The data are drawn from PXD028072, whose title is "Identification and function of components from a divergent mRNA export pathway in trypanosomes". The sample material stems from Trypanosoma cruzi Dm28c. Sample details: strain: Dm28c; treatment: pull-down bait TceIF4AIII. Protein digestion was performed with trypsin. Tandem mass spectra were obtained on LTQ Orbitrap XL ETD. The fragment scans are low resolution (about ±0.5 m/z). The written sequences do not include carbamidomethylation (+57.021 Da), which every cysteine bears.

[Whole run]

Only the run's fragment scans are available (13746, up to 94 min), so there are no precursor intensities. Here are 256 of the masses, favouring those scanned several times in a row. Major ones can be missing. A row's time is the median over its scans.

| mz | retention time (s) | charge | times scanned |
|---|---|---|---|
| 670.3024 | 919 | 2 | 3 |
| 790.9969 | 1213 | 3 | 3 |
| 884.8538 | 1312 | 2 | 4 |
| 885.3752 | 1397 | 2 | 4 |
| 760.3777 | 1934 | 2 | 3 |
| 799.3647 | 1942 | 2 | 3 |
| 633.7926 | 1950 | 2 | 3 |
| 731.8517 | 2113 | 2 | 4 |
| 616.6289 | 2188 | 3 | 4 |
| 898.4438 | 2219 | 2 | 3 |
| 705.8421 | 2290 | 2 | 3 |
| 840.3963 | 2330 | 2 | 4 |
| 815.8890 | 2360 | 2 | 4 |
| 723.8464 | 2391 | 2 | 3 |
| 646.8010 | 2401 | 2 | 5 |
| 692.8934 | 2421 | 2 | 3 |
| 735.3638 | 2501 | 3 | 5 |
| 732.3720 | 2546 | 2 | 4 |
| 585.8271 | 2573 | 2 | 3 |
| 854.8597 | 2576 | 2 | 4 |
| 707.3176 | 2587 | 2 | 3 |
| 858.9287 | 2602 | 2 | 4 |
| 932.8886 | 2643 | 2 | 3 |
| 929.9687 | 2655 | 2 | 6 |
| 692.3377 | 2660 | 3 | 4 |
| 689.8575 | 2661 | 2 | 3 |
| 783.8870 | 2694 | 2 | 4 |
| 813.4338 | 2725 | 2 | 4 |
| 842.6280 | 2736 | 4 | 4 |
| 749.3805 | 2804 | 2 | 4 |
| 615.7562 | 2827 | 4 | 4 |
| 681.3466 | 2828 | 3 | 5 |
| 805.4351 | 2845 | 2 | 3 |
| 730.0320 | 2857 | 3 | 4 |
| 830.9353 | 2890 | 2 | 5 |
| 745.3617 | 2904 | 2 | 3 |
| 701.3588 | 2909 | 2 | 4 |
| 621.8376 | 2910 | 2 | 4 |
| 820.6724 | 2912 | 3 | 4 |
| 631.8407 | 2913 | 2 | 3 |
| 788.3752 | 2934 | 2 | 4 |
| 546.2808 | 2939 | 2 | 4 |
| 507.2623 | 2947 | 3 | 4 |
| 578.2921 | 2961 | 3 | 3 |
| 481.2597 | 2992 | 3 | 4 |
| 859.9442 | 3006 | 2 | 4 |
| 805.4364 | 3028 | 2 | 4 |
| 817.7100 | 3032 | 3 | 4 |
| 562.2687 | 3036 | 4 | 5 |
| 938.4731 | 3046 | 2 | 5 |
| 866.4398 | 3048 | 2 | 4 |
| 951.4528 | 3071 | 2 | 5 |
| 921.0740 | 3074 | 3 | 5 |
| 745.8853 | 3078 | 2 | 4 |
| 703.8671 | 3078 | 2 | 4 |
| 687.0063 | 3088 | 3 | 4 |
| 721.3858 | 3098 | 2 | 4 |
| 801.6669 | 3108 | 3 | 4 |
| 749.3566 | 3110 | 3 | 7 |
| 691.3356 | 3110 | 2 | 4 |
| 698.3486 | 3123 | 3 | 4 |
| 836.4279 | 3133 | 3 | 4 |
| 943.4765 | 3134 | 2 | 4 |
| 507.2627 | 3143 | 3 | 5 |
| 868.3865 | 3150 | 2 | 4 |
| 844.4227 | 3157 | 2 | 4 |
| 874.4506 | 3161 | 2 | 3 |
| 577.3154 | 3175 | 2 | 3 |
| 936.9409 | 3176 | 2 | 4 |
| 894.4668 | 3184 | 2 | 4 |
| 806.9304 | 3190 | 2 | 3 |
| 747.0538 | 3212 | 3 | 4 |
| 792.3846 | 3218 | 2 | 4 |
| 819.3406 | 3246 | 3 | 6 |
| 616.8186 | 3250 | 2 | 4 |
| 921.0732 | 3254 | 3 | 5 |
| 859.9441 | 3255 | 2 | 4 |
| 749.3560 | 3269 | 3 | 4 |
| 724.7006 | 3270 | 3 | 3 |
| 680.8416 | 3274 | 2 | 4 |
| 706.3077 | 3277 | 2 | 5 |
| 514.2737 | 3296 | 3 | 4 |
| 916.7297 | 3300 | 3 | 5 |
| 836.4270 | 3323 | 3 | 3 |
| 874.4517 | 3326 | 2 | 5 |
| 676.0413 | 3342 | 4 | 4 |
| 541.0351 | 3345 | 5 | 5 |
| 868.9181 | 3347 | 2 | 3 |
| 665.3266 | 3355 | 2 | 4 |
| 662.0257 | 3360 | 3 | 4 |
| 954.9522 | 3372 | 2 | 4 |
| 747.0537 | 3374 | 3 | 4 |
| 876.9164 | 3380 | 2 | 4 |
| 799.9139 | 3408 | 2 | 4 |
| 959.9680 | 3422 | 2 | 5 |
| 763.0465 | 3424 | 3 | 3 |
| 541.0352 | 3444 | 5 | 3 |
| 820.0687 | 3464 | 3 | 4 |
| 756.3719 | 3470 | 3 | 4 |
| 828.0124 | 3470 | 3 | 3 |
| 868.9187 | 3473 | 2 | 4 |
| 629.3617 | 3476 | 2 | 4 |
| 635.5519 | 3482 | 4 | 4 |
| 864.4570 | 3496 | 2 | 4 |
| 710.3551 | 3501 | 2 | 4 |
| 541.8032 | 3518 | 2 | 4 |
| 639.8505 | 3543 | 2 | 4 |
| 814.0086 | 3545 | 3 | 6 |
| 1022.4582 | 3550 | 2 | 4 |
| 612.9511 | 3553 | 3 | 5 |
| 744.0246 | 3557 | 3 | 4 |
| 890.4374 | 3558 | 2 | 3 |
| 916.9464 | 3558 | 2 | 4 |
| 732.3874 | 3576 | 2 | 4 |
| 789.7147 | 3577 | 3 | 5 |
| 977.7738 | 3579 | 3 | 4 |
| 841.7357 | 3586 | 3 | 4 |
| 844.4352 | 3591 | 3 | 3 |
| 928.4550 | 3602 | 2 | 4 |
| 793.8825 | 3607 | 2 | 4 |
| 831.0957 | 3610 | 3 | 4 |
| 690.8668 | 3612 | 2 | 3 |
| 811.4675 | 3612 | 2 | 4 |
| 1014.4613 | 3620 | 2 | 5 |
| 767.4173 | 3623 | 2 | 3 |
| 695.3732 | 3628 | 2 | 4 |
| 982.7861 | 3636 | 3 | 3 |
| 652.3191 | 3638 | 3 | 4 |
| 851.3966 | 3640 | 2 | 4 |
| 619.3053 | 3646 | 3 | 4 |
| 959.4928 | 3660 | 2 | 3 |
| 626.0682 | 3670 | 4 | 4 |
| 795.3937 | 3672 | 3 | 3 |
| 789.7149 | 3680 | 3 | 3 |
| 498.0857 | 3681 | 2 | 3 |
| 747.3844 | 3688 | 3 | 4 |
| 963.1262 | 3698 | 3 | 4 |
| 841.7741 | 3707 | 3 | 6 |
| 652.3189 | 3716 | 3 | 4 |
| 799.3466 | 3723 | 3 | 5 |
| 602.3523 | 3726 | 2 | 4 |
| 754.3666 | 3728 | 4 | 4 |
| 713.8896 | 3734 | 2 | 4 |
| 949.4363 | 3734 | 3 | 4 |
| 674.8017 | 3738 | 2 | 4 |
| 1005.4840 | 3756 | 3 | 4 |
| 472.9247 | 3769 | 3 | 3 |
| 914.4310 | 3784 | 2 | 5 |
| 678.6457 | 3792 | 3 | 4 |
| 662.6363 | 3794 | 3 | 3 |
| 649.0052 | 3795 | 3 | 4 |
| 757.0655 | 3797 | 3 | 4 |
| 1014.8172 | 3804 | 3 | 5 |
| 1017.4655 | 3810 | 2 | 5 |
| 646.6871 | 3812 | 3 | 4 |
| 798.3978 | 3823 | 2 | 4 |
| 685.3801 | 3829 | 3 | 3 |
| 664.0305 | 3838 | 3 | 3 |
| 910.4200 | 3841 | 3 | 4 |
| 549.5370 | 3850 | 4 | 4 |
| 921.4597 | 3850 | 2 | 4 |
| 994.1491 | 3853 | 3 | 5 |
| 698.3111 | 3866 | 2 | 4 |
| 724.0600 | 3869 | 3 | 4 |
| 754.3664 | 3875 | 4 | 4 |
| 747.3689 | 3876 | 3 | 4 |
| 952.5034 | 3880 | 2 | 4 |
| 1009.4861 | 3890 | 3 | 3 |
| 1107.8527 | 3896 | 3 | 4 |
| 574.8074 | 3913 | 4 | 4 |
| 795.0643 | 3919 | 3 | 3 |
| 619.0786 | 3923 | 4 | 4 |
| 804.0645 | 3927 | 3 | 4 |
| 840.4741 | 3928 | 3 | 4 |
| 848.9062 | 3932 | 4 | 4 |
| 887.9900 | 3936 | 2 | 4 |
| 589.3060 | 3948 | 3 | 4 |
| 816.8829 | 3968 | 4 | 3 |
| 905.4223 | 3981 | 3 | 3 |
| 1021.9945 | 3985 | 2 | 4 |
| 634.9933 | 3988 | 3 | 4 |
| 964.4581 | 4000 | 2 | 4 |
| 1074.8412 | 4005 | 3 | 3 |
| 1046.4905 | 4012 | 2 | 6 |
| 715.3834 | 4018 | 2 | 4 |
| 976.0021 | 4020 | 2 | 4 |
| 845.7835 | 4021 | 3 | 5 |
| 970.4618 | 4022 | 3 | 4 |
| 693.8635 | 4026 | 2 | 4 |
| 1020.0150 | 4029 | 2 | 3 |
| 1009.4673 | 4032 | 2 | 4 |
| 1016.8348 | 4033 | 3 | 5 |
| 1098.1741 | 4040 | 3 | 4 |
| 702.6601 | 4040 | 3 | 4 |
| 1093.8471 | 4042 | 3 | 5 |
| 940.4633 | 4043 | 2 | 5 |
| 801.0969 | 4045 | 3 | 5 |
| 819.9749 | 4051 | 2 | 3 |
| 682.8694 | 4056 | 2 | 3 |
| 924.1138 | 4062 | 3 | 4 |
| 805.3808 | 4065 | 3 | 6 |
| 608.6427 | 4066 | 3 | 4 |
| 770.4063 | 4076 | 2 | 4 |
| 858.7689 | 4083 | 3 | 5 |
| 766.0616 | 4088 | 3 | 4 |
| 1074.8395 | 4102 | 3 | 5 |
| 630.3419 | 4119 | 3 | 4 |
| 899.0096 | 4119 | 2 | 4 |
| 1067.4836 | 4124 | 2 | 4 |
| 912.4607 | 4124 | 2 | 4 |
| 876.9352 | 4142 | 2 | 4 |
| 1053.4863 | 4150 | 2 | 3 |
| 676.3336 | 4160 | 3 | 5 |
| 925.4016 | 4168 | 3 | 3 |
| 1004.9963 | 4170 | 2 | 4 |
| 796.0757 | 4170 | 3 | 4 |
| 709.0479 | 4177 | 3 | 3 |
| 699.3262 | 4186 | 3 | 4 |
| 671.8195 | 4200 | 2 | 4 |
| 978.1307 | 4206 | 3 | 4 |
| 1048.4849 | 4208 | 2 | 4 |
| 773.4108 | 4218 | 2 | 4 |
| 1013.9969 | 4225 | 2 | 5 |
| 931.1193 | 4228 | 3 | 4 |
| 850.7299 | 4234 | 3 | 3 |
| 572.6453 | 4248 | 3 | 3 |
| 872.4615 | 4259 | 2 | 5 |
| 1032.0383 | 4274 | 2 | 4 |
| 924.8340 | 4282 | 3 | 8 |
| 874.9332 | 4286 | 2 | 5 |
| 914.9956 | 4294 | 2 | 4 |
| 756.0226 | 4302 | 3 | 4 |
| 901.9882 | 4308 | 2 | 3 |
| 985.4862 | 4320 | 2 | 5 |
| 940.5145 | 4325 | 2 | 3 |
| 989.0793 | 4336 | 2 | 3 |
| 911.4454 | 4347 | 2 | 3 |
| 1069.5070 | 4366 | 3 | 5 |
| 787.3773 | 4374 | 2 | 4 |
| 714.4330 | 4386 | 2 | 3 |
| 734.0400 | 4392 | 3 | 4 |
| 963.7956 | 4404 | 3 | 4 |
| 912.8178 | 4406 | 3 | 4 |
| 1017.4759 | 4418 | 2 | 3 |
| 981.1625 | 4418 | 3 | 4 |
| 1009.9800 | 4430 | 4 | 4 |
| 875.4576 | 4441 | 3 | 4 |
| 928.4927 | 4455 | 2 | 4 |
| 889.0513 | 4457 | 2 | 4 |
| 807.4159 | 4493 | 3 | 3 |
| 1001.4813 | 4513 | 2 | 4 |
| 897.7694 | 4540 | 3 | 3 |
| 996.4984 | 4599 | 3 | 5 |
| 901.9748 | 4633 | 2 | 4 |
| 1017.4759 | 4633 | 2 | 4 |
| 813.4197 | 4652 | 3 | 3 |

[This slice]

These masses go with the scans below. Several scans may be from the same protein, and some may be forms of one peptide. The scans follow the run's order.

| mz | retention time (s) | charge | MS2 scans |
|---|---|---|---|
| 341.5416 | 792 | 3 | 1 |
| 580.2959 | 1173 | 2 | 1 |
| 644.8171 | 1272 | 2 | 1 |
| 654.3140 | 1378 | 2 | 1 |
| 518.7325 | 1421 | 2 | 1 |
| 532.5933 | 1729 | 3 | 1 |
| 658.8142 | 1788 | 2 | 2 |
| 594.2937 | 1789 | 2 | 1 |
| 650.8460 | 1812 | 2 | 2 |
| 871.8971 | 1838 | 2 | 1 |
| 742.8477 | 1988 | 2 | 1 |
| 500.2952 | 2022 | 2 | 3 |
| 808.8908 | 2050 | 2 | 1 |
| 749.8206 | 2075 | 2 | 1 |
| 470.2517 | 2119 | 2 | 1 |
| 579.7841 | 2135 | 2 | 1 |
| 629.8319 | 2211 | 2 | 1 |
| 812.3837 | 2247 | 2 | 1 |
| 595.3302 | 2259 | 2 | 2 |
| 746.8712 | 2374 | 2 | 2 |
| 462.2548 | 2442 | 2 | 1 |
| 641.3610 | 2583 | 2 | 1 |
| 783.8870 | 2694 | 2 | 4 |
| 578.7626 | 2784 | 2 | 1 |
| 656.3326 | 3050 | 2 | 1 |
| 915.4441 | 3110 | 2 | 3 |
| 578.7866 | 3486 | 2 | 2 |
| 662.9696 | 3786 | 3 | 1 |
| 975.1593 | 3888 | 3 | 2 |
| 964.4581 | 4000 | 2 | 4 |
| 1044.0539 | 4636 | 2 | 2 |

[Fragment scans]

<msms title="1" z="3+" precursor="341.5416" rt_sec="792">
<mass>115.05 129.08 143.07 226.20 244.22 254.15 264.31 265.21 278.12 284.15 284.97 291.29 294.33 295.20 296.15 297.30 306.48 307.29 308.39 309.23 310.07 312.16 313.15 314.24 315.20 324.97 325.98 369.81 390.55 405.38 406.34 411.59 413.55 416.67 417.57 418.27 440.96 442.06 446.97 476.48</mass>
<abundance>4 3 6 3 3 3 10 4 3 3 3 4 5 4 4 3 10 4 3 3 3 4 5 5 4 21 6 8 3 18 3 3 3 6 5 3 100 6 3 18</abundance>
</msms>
Top candidate: AAAAAPKPAVR 0.98
From: Putative RNA-binding protein (C4B63_17g52, A0A2V2VNY2)
Fragment assignments:
143.07	b2
369.81	y7^2
405.38	y8^2
440.96	y9^2
476.48	y10^2

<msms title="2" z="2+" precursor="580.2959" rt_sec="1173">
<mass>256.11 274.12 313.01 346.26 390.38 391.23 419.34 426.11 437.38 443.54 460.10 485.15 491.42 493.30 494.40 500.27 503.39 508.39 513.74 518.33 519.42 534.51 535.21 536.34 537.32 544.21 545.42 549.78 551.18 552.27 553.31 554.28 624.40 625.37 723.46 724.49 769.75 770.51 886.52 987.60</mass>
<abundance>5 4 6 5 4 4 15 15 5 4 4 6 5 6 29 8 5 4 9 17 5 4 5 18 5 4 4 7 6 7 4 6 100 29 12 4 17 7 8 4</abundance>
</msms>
Top candidate: TATYVPHSAGR 0.99
From: 40S ribosomal protein S5 (TCDM_14216, V5BRX6)
Fragment assignments:
256.11	b3-18
274.12	b3
390.38	y4
419.34	b4-18
437.38	b4
494.40	y9^2
508.39	a5
518.33	b5-18
519.42	b5-18 13C
536.34	b5
537.32	b5 13C
624.40	y6
625.37	y6 13C
723.46	y7
724.49	y7 13C
886.52	y8
987.60	y9

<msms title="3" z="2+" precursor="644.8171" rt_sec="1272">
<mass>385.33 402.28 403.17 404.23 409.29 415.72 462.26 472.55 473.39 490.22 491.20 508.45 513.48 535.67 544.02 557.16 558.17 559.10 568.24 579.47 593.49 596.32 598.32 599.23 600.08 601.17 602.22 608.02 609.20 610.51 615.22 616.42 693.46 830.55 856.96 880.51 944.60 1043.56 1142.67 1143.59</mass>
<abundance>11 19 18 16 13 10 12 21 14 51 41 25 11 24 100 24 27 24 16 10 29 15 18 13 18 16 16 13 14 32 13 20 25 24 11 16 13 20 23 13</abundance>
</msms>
Top candidate: SDAANHNGLYVK 0.99
From: Putative RNA-binding protein (C4B63_17g52, A0A2V2VNY2)
Fragment assignments:
409.29	y3
508.45	y9^2
544.02	y10^2
579.47	y5
596.32	b6
693.46	y6
830.55	y7
880.51	b9
944.60	y8
1043.56	b10
1142.67	b11
1143.59	b11 13C

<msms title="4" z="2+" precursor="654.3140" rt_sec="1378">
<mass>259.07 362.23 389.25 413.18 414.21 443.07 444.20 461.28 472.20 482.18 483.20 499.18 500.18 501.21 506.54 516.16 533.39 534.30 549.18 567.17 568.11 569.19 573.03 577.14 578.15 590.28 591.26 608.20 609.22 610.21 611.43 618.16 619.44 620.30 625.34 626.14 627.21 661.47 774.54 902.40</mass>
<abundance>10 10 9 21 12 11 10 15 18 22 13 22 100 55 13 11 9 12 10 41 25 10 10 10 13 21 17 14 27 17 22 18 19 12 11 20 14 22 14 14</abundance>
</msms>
Top candidate: YNQQLAEENAK 0.99
From: Dynein heavy chain (TCDM_06634, V5AWC6)
Fragment assignments:
389.25	b3-17
461.28	y4
516.16	b4-18 or y9^2
534.30	b4
573.03	y10^2
590.28	y5
661.47	y6
774.54	y7
902.40	y8

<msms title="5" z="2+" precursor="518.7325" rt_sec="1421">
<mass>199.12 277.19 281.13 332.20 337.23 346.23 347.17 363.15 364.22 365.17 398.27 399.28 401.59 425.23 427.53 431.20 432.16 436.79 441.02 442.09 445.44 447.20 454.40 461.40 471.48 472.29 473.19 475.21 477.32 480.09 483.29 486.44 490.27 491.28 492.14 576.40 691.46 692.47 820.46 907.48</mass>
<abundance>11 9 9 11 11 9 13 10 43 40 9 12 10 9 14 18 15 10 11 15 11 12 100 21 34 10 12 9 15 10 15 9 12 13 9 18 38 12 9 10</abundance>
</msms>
Top candidate: (ac)-SSEDDWKK 0.99
From: Probable eukaryotic initiation factor 4A (C3747_70g143, A0A2V2V3D3)
Fragment assignments:
199.12	b2-18
346.23	b3
454.40	y7^2
461.40	y3
576.40	y4
691.46	y5
692.47	y5 13C
820.46	y6
907.48	y7

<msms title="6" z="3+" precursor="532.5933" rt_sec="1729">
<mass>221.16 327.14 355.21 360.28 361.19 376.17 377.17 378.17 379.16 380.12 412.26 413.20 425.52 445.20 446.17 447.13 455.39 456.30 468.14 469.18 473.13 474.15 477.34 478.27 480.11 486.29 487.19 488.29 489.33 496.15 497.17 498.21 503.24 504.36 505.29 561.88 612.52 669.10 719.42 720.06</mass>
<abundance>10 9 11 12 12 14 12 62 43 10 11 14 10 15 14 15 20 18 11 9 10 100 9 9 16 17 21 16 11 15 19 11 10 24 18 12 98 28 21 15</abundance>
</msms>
Top candidate: SATITDDGESPHPLR 0.90
From: Putative elongation factor 2 (C4B63_13g152, A0A2V2VV12)
Fragment assignments:
355.21	b4-18
474.15	b5
504.36	y9^2 or y4-18
561.88	y10^2
612.52	y11^2
669.10	y12^2
719.42	y13^2

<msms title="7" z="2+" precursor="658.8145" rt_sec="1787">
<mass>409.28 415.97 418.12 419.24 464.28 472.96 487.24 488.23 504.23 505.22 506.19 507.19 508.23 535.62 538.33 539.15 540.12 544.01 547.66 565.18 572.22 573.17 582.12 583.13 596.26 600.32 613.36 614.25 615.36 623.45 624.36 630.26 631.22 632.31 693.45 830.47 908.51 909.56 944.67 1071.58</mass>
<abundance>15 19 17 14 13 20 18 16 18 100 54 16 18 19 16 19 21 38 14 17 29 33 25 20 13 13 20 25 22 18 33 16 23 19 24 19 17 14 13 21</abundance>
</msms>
Compared with scan 3, the neutral mass is about 27.99 Da heavier. Recurring here: scan 3's y3, y6, y7, y8 and y10^2. Shifted by that mass: scan 3's b6 to 624.36, b9 to 908.51, b10 to 1071.58.
Top candidate: (fo)-SDAANHNGLYVK 0.60; S(fo)DAANHNGLYVK 0.25
From: Putative RNA-binding protein (C4B63_17g52, A0A2V2VNY2)
Fragment assignments for the first candidate:
409.28	y3
415.97	y7^2
472.96	y8^2
487.24	b5
544.01	y10^2
596.26	a6
624.36	b6
693.45	y6
830.47	y7
908.51	b9
944.67	y8
1071.58	b10

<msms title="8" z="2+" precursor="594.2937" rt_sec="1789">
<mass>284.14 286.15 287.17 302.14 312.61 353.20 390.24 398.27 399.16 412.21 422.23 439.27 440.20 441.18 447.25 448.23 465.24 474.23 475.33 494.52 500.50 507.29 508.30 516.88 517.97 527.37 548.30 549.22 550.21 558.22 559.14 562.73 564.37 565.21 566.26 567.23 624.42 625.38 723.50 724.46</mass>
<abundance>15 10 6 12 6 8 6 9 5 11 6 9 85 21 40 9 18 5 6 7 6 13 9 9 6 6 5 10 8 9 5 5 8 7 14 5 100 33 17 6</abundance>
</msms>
Against scan 2, the neutral mass is about 28.00 Da heavier. Recurring here: scan 2's y4, y6, y7 and y9^2. Moved by the same mass: that scan's b3 to 302.14, b4 to 465.24, b5 to 564.37.
Top candidate: (fo)-TATYVPHSAGR 0.50; TAT(fo)YVPHSAGR 0.25; T(fo)ATYVPHSAGR 0.10
From: 40S ribosomal protein S5 (TCDM_14216, V5BRX6)
Fragment assignments for the first candidate:
284.14	b3-18
302.14	b3
390.24	y4
447.25	b4-18
448.23	b4-18 13C
465.24	b4
494.52	y9^2
507.29	b10^2
527.37	y5
564.37	b5
624.42	y6
625.38	y6 13C
723.50	y7
724.46	y7 13C

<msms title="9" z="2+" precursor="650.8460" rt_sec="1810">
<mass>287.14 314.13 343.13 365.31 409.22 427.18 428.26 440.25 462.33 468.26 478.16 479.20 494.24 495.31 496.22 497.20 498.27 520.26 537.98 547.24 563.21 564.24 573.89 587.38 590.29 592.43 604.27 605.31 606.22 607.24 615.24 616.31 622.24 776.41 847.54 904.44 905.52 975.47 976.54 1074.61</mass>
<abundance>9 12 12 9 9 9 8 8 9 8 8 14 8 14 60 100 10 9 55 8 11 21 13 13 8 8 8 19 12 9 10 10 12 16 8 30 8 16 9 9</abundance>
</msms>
Top candidate: LIVAGAEGQSAER 0.99
From: Uncharacterized protein (TCDM_10686, V5B2B3)
Fragment assignments:
287.14	y2-17
462.33	y4
537.98	y11^2
590.29	y5
776.41	y7
847.54	y8
904.44	y9
905.52	y9 13C
975.47	y10
976.54	y10 13C
1074.61	y11

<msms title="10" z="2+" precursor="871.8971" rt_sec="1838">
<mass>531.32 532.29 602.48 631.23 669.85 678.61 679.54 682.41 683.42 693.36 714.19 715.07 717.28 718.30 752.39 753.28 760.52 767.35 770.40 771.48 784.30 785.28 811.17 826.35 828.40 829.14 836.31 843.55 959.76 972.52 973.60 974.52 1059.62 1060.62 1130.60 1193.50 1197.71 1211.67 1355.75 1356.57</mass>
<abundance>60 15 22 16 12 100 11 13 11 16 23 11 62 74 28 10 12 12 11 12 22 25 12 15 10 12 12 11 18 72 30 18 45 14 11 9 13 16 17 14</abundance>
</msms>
Top candidate: EADAPQASPDSAAPVCR via the M+1 peak 0.99
From: EamA domain-containing protein (TCDM_00776, V5BAL2)
Fragment assignments:
531.32	y4
532.29	y4 13C
602.48	y5
678.61	y13^2
683.42	b7
714.19	y14^2
752.39	b8-18
753.28	b8-18 13C
760.52	y7
770.40	b8
771.48	y15^2
972.52	y9
973.60	y9 13C
1059.62	y10
1060.62	y10 13C
1130.60	y11
1211.67	b13
1355.75	y13
1356.57	y13 13C

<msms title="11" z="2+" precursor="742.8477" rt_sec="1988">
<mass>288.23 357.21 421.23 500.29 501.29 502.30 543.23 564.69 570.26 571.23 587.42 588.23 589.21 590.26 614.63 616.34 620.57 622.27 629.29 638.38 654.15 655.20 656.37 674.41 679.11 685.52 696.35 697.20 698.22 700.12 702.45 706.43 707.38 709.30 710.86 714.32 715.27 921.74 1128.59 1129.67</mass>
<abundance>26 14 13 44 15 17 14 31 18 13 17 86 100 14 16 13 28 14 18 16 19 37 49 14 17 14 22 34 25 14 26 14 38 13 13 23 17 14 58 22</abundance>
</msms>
Top candidate: LNEPAEESDPDLR 0.99
From: PIN domain-containing protein (TCDM_05813, V5BI03)
Fragment assignments:
288.23	y2
357.21	b3
500.29	y4
501.29	y4 13C
564.69	y10^2
629.29	y11^2
654.15	b6
702.45	y6
1128.59	y10
1129.67	y10 13C

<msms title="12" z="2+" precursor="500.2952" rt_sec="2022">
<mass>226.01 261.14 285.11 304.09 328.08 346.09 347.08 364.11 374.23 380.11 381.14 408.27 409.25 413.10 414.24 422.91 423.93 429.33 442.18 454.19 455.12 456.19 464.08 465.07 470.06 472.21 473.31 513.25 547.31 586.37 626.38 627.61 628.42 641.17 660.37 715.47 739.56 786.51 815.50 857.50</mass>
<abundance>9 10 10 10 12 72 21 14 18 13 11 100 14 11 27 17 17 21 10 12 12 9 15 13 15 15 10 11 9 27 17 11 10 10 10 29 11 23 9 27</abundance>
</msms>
Top candidate: AAAAEVILNK 0.99
From: Uncharacterized protein (TCDM_04545, V5B0R0)
Fragment assignments:
261.14	y2
285.11	b4
374.23	y3
414.24	b5
429.33	y8^2
513.25	b6
586.37	y5
626.38	b7
715.47	y6
739.56	b8
786.51	y7
857.50	y8

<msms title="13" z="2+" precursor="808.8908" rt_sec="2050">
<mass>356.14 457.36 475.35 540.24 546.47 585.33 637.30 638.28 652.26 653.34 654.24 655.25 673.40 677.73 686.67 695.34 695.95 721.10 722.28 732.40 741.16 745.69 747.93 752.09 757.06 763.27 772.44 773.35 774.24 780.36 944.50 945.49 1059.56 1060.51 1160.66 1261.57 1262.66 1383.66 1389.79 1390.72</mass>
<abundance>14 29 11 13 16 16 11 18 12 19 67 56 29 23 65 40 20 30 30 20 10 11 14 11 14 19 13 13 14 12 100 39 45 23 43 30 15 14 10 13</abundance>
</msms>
Top candidate: NIQTTDPDDAAQLSK 0.99
From: RRM domain-containing protein (TCDM_03254, V5B419)
Fragment assignments:
356.14	b3
457.36	b4 or y4-18
475.35	y4
540.24	b5-18
546.47	y5
673.40	b6
695.34	y13^2
732.40	y7
752.09	y14^2
944.50	y9
945.49	y9 13C
1059.56	y10
1060.51	y10 13C
1160.66	y11
1261.57	y12
1262.66	y12 13C
1383.66	b13
1389.79	y13

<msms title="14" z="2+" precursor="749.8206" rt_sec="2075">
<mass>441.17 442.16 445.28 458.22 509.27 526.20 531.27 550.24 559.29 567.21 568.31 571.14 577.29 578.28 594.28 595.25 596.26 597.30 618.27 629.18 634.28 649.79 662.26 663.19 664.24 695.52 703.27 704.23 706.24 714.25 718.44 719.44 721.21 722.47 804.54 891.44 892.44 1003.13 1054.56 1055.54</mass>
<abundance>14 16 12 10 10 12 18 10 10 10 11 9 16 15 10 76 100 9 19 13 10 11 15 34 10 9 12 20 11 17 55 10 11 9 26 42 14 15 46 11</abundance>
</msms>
Top candidate: AEMLYSGESGPDDK 0.99
From: Putative elongation factor 2 (C4B63_13g152, A0A2V2VV12)
Fragment assignments:
445.28	b4
531.27	y5
618.27	y6
695.52	b6
804.54	y8
891.44	y9
892.44	y9 13C
1054.56	y10
1055.54	y10 13C

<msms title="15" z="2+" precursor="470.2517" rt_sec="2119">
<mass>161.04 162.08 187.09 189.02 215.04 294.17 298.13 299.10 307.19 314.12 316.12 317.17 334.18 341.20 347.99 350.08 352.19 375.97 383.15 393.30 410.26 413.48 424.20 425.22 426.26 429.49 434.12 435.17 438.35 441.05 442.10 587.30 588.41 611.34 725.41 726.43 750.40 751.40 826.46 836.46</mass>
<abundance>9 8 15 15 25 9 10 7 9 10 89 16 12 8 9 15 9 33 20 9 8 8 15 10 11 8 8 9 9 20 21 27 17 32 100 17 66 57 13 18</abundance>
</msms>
Top candidate: LTNGLM(ox)FK 0.99
From: 40S ribosomal protein S5 (TCDM_14216, V5BRX6)
Fragment assignments:
187.09	a2
215.04	b2
294.17	y2
424.20	y3-17
611.34	y5
725.41	y6
726.43	y6 13C
826.46	y7

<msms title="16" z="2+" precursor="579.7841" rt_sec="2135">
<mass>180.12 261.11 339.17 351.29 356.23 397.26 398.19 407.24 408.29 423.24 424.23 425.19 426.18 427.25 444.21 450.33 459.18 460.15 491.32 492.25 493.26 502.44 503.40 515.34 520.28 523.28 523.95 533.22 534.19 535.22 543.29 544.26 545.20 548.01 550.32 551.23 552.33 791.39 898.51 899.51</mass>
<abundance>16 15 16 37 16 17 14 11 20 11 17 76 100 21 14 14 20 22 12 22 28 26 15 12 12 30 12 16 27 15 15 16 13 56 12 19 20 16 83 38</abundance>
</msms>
Top candidate: IM(ox)GNNYVFGK 0.90
From: Putative elongation factor 2 (C4B63_13g152, A0A2V2VV12)
Fragment assignments:
261.11	b2
351.29	y3
450.33	y4
523.28	y9^2
791.39	b7-17
898.51	y8
899.51	y8 13C

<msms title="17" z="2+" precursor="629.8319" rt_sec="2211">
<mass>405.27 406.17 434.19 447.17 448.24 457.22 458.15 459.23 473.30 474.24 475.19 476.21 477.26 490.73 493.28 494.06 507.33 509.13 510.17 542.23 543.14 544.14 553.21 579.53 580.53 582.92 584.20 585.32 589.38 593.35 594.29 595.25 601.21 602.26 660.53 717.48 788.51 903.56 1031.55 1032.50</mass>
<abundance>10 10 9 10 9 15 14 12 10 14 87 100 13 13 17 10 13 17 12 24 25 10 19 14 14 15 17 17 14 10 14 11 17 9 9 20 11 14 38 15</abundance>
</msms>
Top candidate: VQQDAGAIAVMR 0.99
From: Uncharacterized protein (TCDM_07556, V5DAB9)
Fragment assignments:
405.27	y3
476.21	y4
477.26	y4 13C
542.23	b5
589.38	y5
660.53	y6
717.48	y7
788.51	y8
903.56	y9
1031.55	y10
1032.50	y10 13C

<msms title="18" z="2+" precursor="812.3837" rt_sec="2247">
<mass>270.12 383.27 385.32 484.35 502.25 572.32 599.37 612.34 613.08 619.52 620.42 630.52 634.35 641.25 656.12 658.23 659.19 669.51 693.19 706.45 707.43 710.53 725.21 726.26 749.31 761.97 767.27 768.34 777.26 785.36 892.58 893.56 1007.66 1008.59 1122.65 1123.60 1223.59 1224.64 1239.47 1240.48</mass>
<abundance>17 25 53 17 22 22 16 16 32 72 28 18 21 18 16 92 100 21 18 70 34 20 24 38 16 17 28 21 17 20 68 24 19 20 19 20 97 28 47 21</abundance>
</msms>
Top candidate: (fo)-SATITDDGESPHPLR 0.45; S(fo)ATITDDGESPHPLR 0.25; SAT(fo)ITDDGESPHPLR 0.15
From: Putative elongation factor 2 (C4B63_13g152, A0A2V2VV12)
Fragment assignments for the first candidate:
270.12	b3-18
383.27	b4-18
385.32	y3
484.35	b5-18
502.25	b5
599.37	b6-18
612.34	y11^2
619.52	y5
620.42	y5 13C
706.45	y6
707.43	y6 13C
710.53	y13-18^2
892.58	y8
893.56	y8 13C
1007.66	y9
1122.65	y10
1223.59	y11
1224.64	y11 13C
1239.47	b12
1240.48	b12 13C

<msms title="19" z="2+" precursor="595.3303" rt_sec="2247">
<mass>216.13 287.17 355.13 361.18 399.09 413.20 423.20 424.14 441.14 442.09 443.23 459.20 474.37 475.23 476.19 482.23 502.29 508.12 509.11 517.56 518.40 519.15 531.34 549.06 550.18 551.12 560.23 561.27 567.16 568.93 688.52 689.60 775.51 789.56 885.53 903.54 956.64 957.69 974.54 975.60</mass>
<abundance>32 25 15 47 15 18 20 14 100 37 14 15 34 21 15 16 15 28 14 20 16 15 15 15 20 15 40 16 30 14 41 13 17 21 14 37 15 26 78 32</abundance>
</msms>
Top candidate: SQANTLTLSVR 0.99
From: Putative elongation factor 2 (C4B63_13g152, A0A2V2VV12)
Fragment assignments:
216.13	b2
287.17	b3
361.18	y3
474.37	y4
502.29	b5
688.52	y6
689.60	y6 13C
789.56	y7
885.53	y8-18
903.54	y8
974.54	y9
975.60	y9 13C

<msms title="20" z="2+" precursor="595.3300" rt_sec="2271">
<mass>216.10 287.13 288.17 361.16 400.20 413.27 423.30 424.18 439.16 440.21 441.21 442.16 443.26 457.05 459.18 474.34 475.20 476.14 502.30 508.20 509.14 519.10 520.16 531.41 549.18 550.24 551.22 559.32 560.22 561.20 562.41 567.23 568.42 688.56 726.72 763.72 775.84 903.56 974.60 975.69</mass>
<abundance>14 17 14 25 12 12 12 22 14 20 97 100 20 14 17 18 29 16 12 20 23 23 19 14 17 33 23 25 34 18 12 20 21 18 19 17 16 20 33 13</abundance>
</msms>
Same precursor as scan 19 and at about the same time. Recurring here: scan 19's b2, b3, b5, y3, y4, y6, y8 and y9.
Top candidate: SQANTLTLSVR 0.99
From: Putative elongation factor 2 (C4B63_13g152, A0A2V2VV12)
Fragment assignments:
216.10	b2
287.13	b3
361.16	y3
474.34	y4
502.30	b5
688.56	y6
903.56	y8
974.60	y9
975.69	y9 13C

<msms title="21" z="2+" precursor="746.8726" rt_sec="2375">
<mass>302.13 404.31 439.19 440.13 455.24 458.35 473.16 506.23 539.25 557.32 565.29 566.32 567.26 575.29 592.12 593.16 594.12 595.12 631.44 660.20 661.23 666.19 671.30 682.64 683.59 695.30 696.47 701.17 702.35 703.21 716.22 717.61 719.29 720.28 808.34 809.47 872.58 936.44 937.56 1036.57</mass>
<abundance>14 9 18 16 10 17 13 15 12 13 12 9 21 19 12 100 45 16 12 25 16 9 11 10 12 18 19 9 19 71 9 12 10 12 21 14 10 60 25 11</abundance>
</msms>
Top candidate: LTDQVGALQYDNR 0.99
From: C2 domain-containing protein (TCDM_11424, V5B4V3)
Fragment assignments:
302.13	a3
404.31	y3
458.35	b4
539.25	b5-18
557.32	b5
567.26	y4
695.30	y5
808.34	y6
809.47	y6 13C
936.44	y8
937.56	y8 13C

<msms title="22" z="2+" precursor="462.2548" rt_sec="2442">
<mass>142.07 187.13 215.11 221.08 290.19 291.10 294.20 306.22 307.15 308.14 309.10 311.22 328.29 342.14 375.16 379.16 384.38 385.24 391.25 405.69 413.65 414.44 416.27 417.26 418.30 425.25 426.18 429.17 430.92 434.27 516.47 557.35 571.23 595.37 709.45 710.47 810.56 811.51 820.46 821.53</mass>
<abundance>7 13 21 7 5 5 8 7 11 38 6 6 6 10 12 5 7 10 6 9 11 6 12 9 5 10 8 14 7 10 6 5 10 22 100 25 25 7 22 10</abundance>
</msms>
Relative to scan 15, this peptide measures about 15.99 Da lighter. Recurring here: scan 15's b2 and y2. Moved by the same mass: that scan's y5 to 595.37, y6 to 709.45, y7 to 810.56.
Top candidate: LTNGLMFK 0.99
From: 40S ribosomal protein S5 (TCDM_14216, V5BRX6)
Fragment assignments:
187.13	a2
215.11	b2
294.20	y2
311.22	b3-18
405.69	y7^2
425.25	y3
595.37	y5
709.45	y6
710.47	y6 13C
810.56	y7
811.51	y7 13C

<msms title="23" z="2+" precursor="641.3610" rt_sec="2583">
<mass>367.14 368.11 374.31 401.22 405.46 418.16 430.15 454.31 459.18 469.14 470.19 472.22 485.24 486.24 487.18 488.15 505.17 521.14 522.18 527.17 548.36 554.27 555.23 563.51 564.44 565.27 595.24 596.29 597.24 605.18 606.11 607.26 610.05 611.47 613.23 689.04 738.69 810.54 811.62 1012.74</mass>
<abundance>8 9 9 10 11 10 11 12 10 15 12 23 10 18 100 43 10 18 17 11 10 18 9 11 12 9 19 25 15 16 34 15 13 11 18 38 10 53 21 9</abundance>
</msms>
Top candidate: APTSDPILLQAR 0.90
From: Putative mitochondrial RNA binding complex 1 subunit (C4B63_44g193, A0A2V2V3Y7)
Fragment assignments:
374.31	y3
454.31	b5-18 or y8-18^2
472.22	b5
487.18	y4
488.15	y4 13C
606.11	y11^2
810.54	y7
811.62	y7 13C
1012.74	y9

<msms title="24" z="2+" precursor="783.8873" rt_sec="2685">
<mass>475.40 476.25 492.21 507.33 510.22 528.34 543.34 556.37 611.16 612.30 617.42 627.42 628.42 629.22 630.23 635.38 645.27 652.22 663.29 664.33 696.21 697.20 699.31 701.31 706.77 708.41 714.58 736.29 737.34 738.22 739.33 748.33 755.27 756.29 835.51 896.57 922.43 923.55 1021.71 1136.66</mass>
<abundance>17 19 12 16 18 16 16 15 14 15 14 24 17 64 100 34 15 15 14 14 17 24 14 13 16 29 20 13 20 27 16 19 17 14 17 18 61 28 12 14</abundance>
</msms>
Top candidate: ETVTDVSSIQCLSK 0.99
From: Putative elongation factor 2 (C4B63_13g152, A0A2V2VV12)
Fragment assignments:
507.33	y4
528.34	b5-18
617.42	a6 or y5-18
627.42	b6-18
635.38	y5
645.27	b6
748.33	y6
835.51	y7
922.43	y8
923.55	y8 13C
1021.71	y9
1136.66	y10

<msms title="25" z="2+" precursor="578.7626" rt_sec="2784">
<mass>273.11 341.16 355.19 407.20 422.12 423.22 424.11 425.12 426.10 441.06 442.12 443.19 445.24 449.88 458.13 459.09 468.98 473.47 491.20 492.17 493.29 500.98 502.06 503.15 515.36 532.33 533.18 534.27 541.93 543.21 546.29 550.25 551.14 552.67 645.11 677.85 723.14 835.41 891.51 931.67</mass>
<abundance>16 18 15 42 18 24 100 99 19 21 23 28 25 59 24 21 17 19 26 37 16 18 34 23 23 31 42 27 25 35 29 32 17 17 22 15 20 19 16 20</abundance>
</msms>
Top candidate: no peptide assigned

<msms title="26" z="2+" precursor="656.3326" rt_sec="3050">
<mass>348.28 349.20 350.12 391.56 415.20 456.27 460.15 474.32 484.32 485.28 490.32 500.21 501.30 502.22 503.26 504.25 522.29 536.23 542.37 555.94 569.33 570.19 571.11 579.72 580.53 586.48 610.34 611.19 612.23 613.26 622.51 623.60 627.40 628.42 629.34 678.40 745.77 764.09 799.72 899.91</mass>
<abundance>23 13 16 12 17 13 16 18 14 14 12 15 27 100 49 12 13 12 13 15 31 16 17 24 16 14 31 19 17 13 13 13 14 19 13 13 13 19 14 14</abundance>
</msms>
Top candidate: no peptide assigned

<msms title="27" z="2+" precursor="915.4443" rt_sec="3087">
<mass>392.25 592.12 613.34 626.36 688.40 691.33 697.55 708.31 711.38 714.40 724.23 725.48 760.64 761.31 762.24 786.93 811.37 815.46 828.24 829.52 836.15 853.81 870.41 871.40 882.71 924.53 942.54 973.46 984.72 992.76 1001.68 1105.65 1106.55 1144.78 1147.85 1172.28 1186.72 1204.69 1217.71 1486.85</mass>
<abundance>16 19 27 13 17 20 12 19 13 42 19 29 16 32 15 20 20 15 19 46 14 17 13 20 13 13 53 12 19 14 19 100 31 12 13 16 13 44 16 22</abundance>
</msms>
Top candidate: NNYAYVYLDTPAAAQR 0.90
From: Putative RNA-binding protein (C4B63_17g52, A0A2V2VNY2)
Fragment assignments:
392.25	b3
613.34	y6
626.36	b5
697.55	a6 or y7-17
708.31	b6-17
714.40	y7
725.48	b6
829.52	y8
870.41	b7-18
871.40	b7-17
924.53	y9-18
942.54	y9
1001.68	b8
1105.65	y10
1106.55	y10 13C
1186.72	y11-18
1204.69	y11
1217.71	b10

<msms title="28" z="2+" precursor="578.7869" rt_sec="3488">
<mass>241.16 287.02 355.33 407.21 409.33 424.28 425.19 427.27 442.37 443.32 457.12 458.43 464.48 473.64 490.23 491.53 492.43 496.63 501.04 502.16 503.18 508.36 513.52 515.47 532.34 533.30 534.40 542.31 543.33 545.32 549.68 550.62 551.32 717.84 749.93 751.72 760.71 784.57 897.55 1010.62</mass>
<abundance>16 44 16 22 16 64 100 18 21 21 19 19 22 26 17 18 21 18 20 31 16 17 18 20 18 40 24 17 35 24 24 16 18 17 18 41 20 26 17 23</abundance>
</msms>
Top candidate: HDDDLGMLLK 0.90
From: Histone H2A (P35066)
Fragment assignments:
355.33	y3-18
897.55	b8
1010.62	b9

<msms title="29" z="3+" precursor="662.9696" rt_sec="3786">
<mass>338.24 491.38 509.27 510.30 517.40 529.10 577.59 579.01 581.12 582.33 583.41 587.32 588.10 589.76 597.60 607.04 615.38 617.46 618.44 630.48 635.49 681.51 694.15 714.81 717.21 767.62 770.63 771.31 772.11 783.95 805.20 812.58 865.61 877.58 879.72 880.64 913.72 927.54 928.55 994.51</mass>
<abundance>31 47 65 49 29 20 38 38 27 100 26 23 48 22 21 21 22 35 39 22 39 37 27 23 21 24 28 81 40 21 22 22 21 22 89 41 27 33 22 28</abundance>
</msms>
Top candidate: unidentified

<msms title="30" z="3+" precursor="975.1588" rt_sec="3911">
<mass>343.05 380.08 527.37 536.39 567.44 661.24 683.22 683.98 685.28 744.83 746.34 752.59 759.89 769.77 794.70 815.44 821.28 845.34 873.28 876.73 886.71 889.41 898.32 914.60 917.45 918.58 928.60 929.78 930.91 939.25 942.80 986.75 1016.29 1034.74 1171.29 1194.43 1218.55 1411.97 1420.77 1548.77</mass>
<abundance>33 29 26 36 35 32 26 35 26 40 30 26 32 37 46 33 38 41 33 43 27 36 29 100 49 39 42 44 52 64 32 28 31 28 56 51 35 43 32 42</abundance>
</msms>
Top candidate: TLQNVNVVISTYNDPVMGDVQVYPEK via the M+1 peak 0.60
From: Putative elongation factor 2 (C4B63_13g152, A0A2V2VV12), if the peptide is right
Fragment assignments:
536.39	y4
746.34	y6-17
752.59	b7-17
821.28	b15-18^2
1034.74	y9
1194.43	b22^2

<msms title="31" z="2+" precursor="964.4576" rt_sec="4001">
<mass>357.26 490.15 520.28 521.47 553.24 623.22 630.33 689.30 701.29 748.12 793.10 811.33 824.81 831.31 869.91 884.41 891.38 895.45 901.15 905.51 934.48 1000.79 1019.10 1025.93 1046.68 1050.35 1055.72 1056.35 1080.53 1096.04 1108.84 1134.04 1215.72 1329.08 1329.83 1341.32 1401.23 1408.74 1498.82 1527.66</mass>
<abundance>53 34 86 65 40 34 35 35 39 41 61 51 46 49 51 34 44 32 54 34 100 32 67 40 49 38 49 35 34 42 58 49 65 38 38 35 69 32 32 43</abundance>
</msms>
Top candidate: no peptide assigned

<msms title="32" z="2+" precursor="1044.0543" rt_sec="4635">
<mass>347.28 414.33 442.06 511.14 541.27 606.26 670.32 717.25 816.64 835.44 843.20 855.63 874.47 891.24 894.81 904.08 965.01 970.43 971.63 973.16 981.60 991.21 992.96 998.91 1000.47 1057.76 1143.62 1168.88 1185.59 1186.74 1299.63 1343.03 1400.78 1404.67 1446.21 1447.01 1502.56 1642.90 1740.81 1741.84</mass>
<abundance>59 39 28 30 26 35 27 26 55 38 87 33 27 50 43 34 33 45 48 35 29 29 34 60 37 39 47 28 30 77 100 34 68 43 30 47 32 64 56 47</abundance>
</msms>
Top candidate: (ac)-TSGDPAAFIQLQEQIVTVK 0.90
From: Asparagine synthetase a (TCDM_01307, V5BZ97)
Fragment assignments:
347.28	y3
541.27	y5-18
670.32	y6-17
816.64	y7
843.20	y15^2
874.47	a9
1057.76	y9
1143.62	b11
1168.88	y10-17
1185.59	y10
1400.78	b13
1446.21	y12
1740.81	b16
1741.84	b16 13C

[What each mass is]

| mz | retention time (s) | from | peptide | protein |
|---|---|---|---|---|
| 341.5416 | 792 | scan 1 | AAAAAPKPAVR | Putative RNA-binding protein (A0A2V2VNY2) |
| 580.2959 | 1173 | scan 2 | TATYVPHSAGR | 40S ribosomal protein S5 (V5BRX6) |
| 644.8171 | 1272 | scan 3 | SDAANHNGLYVK | Putative RNA-binding protein (A0A2V2VNY2) |
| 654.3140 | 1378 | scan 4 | YNQQLAEENAK | Dynein heavy chain (V5AWC6) |
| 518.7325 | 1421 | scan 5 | (ac)-SSEDDWKK | Probable eukaryotic initiation factor 4A (A0A2V2V3D3) |
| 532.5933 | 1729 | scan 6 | SATITDDGESPHPLR | Putative elongation factor 2 (A0A2V2VV12) |
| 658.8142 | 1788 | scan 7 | (fo)-SDAANHNGLYVK (site uncertain) | Putative RNA-binding protein (A0A2V2VNY2) |
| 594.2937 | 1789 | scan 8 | (fo)-TATYVPHSAGR (site uncertain) | 40S ribosomal protein S5 (V5BRX6) |
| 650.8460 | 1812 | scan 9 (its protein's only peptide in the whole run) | LIVAGAEGQSAER | Uncharacterized protein (V5B2B3) (rests on one peptide) |
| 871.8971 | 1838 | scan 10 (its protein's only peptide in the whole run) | EADAPQASPDSAAPVCR via the M+1 peak | EamA domain-containing protein (V5BAL2) (rests on one peptide) |
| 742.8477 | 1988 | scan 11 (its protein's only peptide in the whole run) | LNEPAEESDPDLR | PIN domain-containing protein (V5BI03) (rests on one peptide) |
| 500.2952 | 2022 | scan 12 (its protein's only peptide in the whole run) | AAAAEVILNK | Uncharacterized protein (V5B0R0) (rests on one peptide) |
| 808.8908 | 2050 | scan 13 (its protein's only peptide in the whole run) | NIQTTDPDDAAQLSK | RRM domain-containing protein (V5B419) (rests on one peptide) |
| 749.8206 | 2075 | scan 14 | AEMLYSGESGPDDK | Putative elongation factor 2 (A0A2V2VV12) |
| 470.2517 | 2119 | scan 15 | LTNGLM(ox)FK | 40S ribosomal protein S5 (V5BRX6) |
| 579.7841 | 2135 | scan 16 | IM(ox)GNNYVFGK | Putative elongation factor 2 (A0A2V2VV12) |
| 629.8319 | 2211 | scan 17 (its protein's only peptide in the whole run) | VQQDAGAIAVMR | Uncharacterized protein (V5DAB9) (rests on one peptide) |
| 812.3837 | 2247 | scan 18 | (fo)-SATITDDGESPHPLR (site uncertain) | Putative elongation factor 2 (A0A2V2VV12) |
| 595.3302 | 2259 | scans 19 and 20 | SQANTLTLSVR | Putative elongation factor 2 (A0A2V2VV12) |
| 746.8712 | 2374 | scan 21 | LTDQVGALQYDNR | C2 domain-containing protein (V5B4V3) |
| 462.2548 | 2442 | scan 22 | LTNGLMFK | 40S ribosomal protein S5 (V5BRX6) |
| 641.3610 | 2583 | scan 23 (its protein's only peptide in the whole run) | APTSDPILLQAR | Putative mitochondrial RNA binding complex 1 subunit (A0A2V2V3Y7) (rests on one peptide) |
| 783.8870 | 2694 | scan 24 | ETVTDVSSIQCLSK | Putative elongation factor 2 (A0A2V2VV12) |
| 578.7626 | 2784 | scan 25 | no label | - |
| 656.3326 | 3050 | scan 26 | no label | - |
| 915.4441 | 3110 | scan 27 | NNYAYVYLDTPAAAQR | Putative RNA-binding protein (A0A2V2VNY2) |
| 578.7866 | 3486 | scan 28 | HDDDLGMLLK | Histone H2A (P35066) |
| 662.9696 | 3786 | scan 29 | no label | - |
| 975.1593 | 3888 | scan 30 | TLQNVNVVISTYNDPVMGDVQVYPEK via the M+1 peak (uncertain) | Putative elongation factor 2 (A0A2V2VV12), if the peptide is right |
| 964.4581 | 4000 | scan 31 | no label | - |
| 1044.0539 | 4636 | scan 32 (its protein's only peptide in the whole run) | (ac)-TSGDPAAFIQLQEQIVTVK | Asparagine synthetase a (V5BZ97) (rests on one peptide) |

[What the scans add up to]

- Scans 1, 3, 7 and 27: 3 peptides of Putative RNA-binding protein (C4B63_17g52, A0A2V2VNY2). These scans cover residues 50-60, 66-77 and 187-202 of its 253 residues.
- Scans 2, 8, 15 and 22: 2 peptides of 40S ribosomal protein S5 (TCDM_14216, V5BRX6). These scans cover residues 31-41 and 58-65 of its 190 residues.
- Scans 6, 14, 16, 18, 19, 20 and 24: 5 peptides of Putative elongation factor 2 (C4B63_13g152, A0A2V2VV12). These scans cover residues 351-364, 413-422, 467-481, 568-581 and 817-827 of its 846 residues. Scan 30 may belong here too.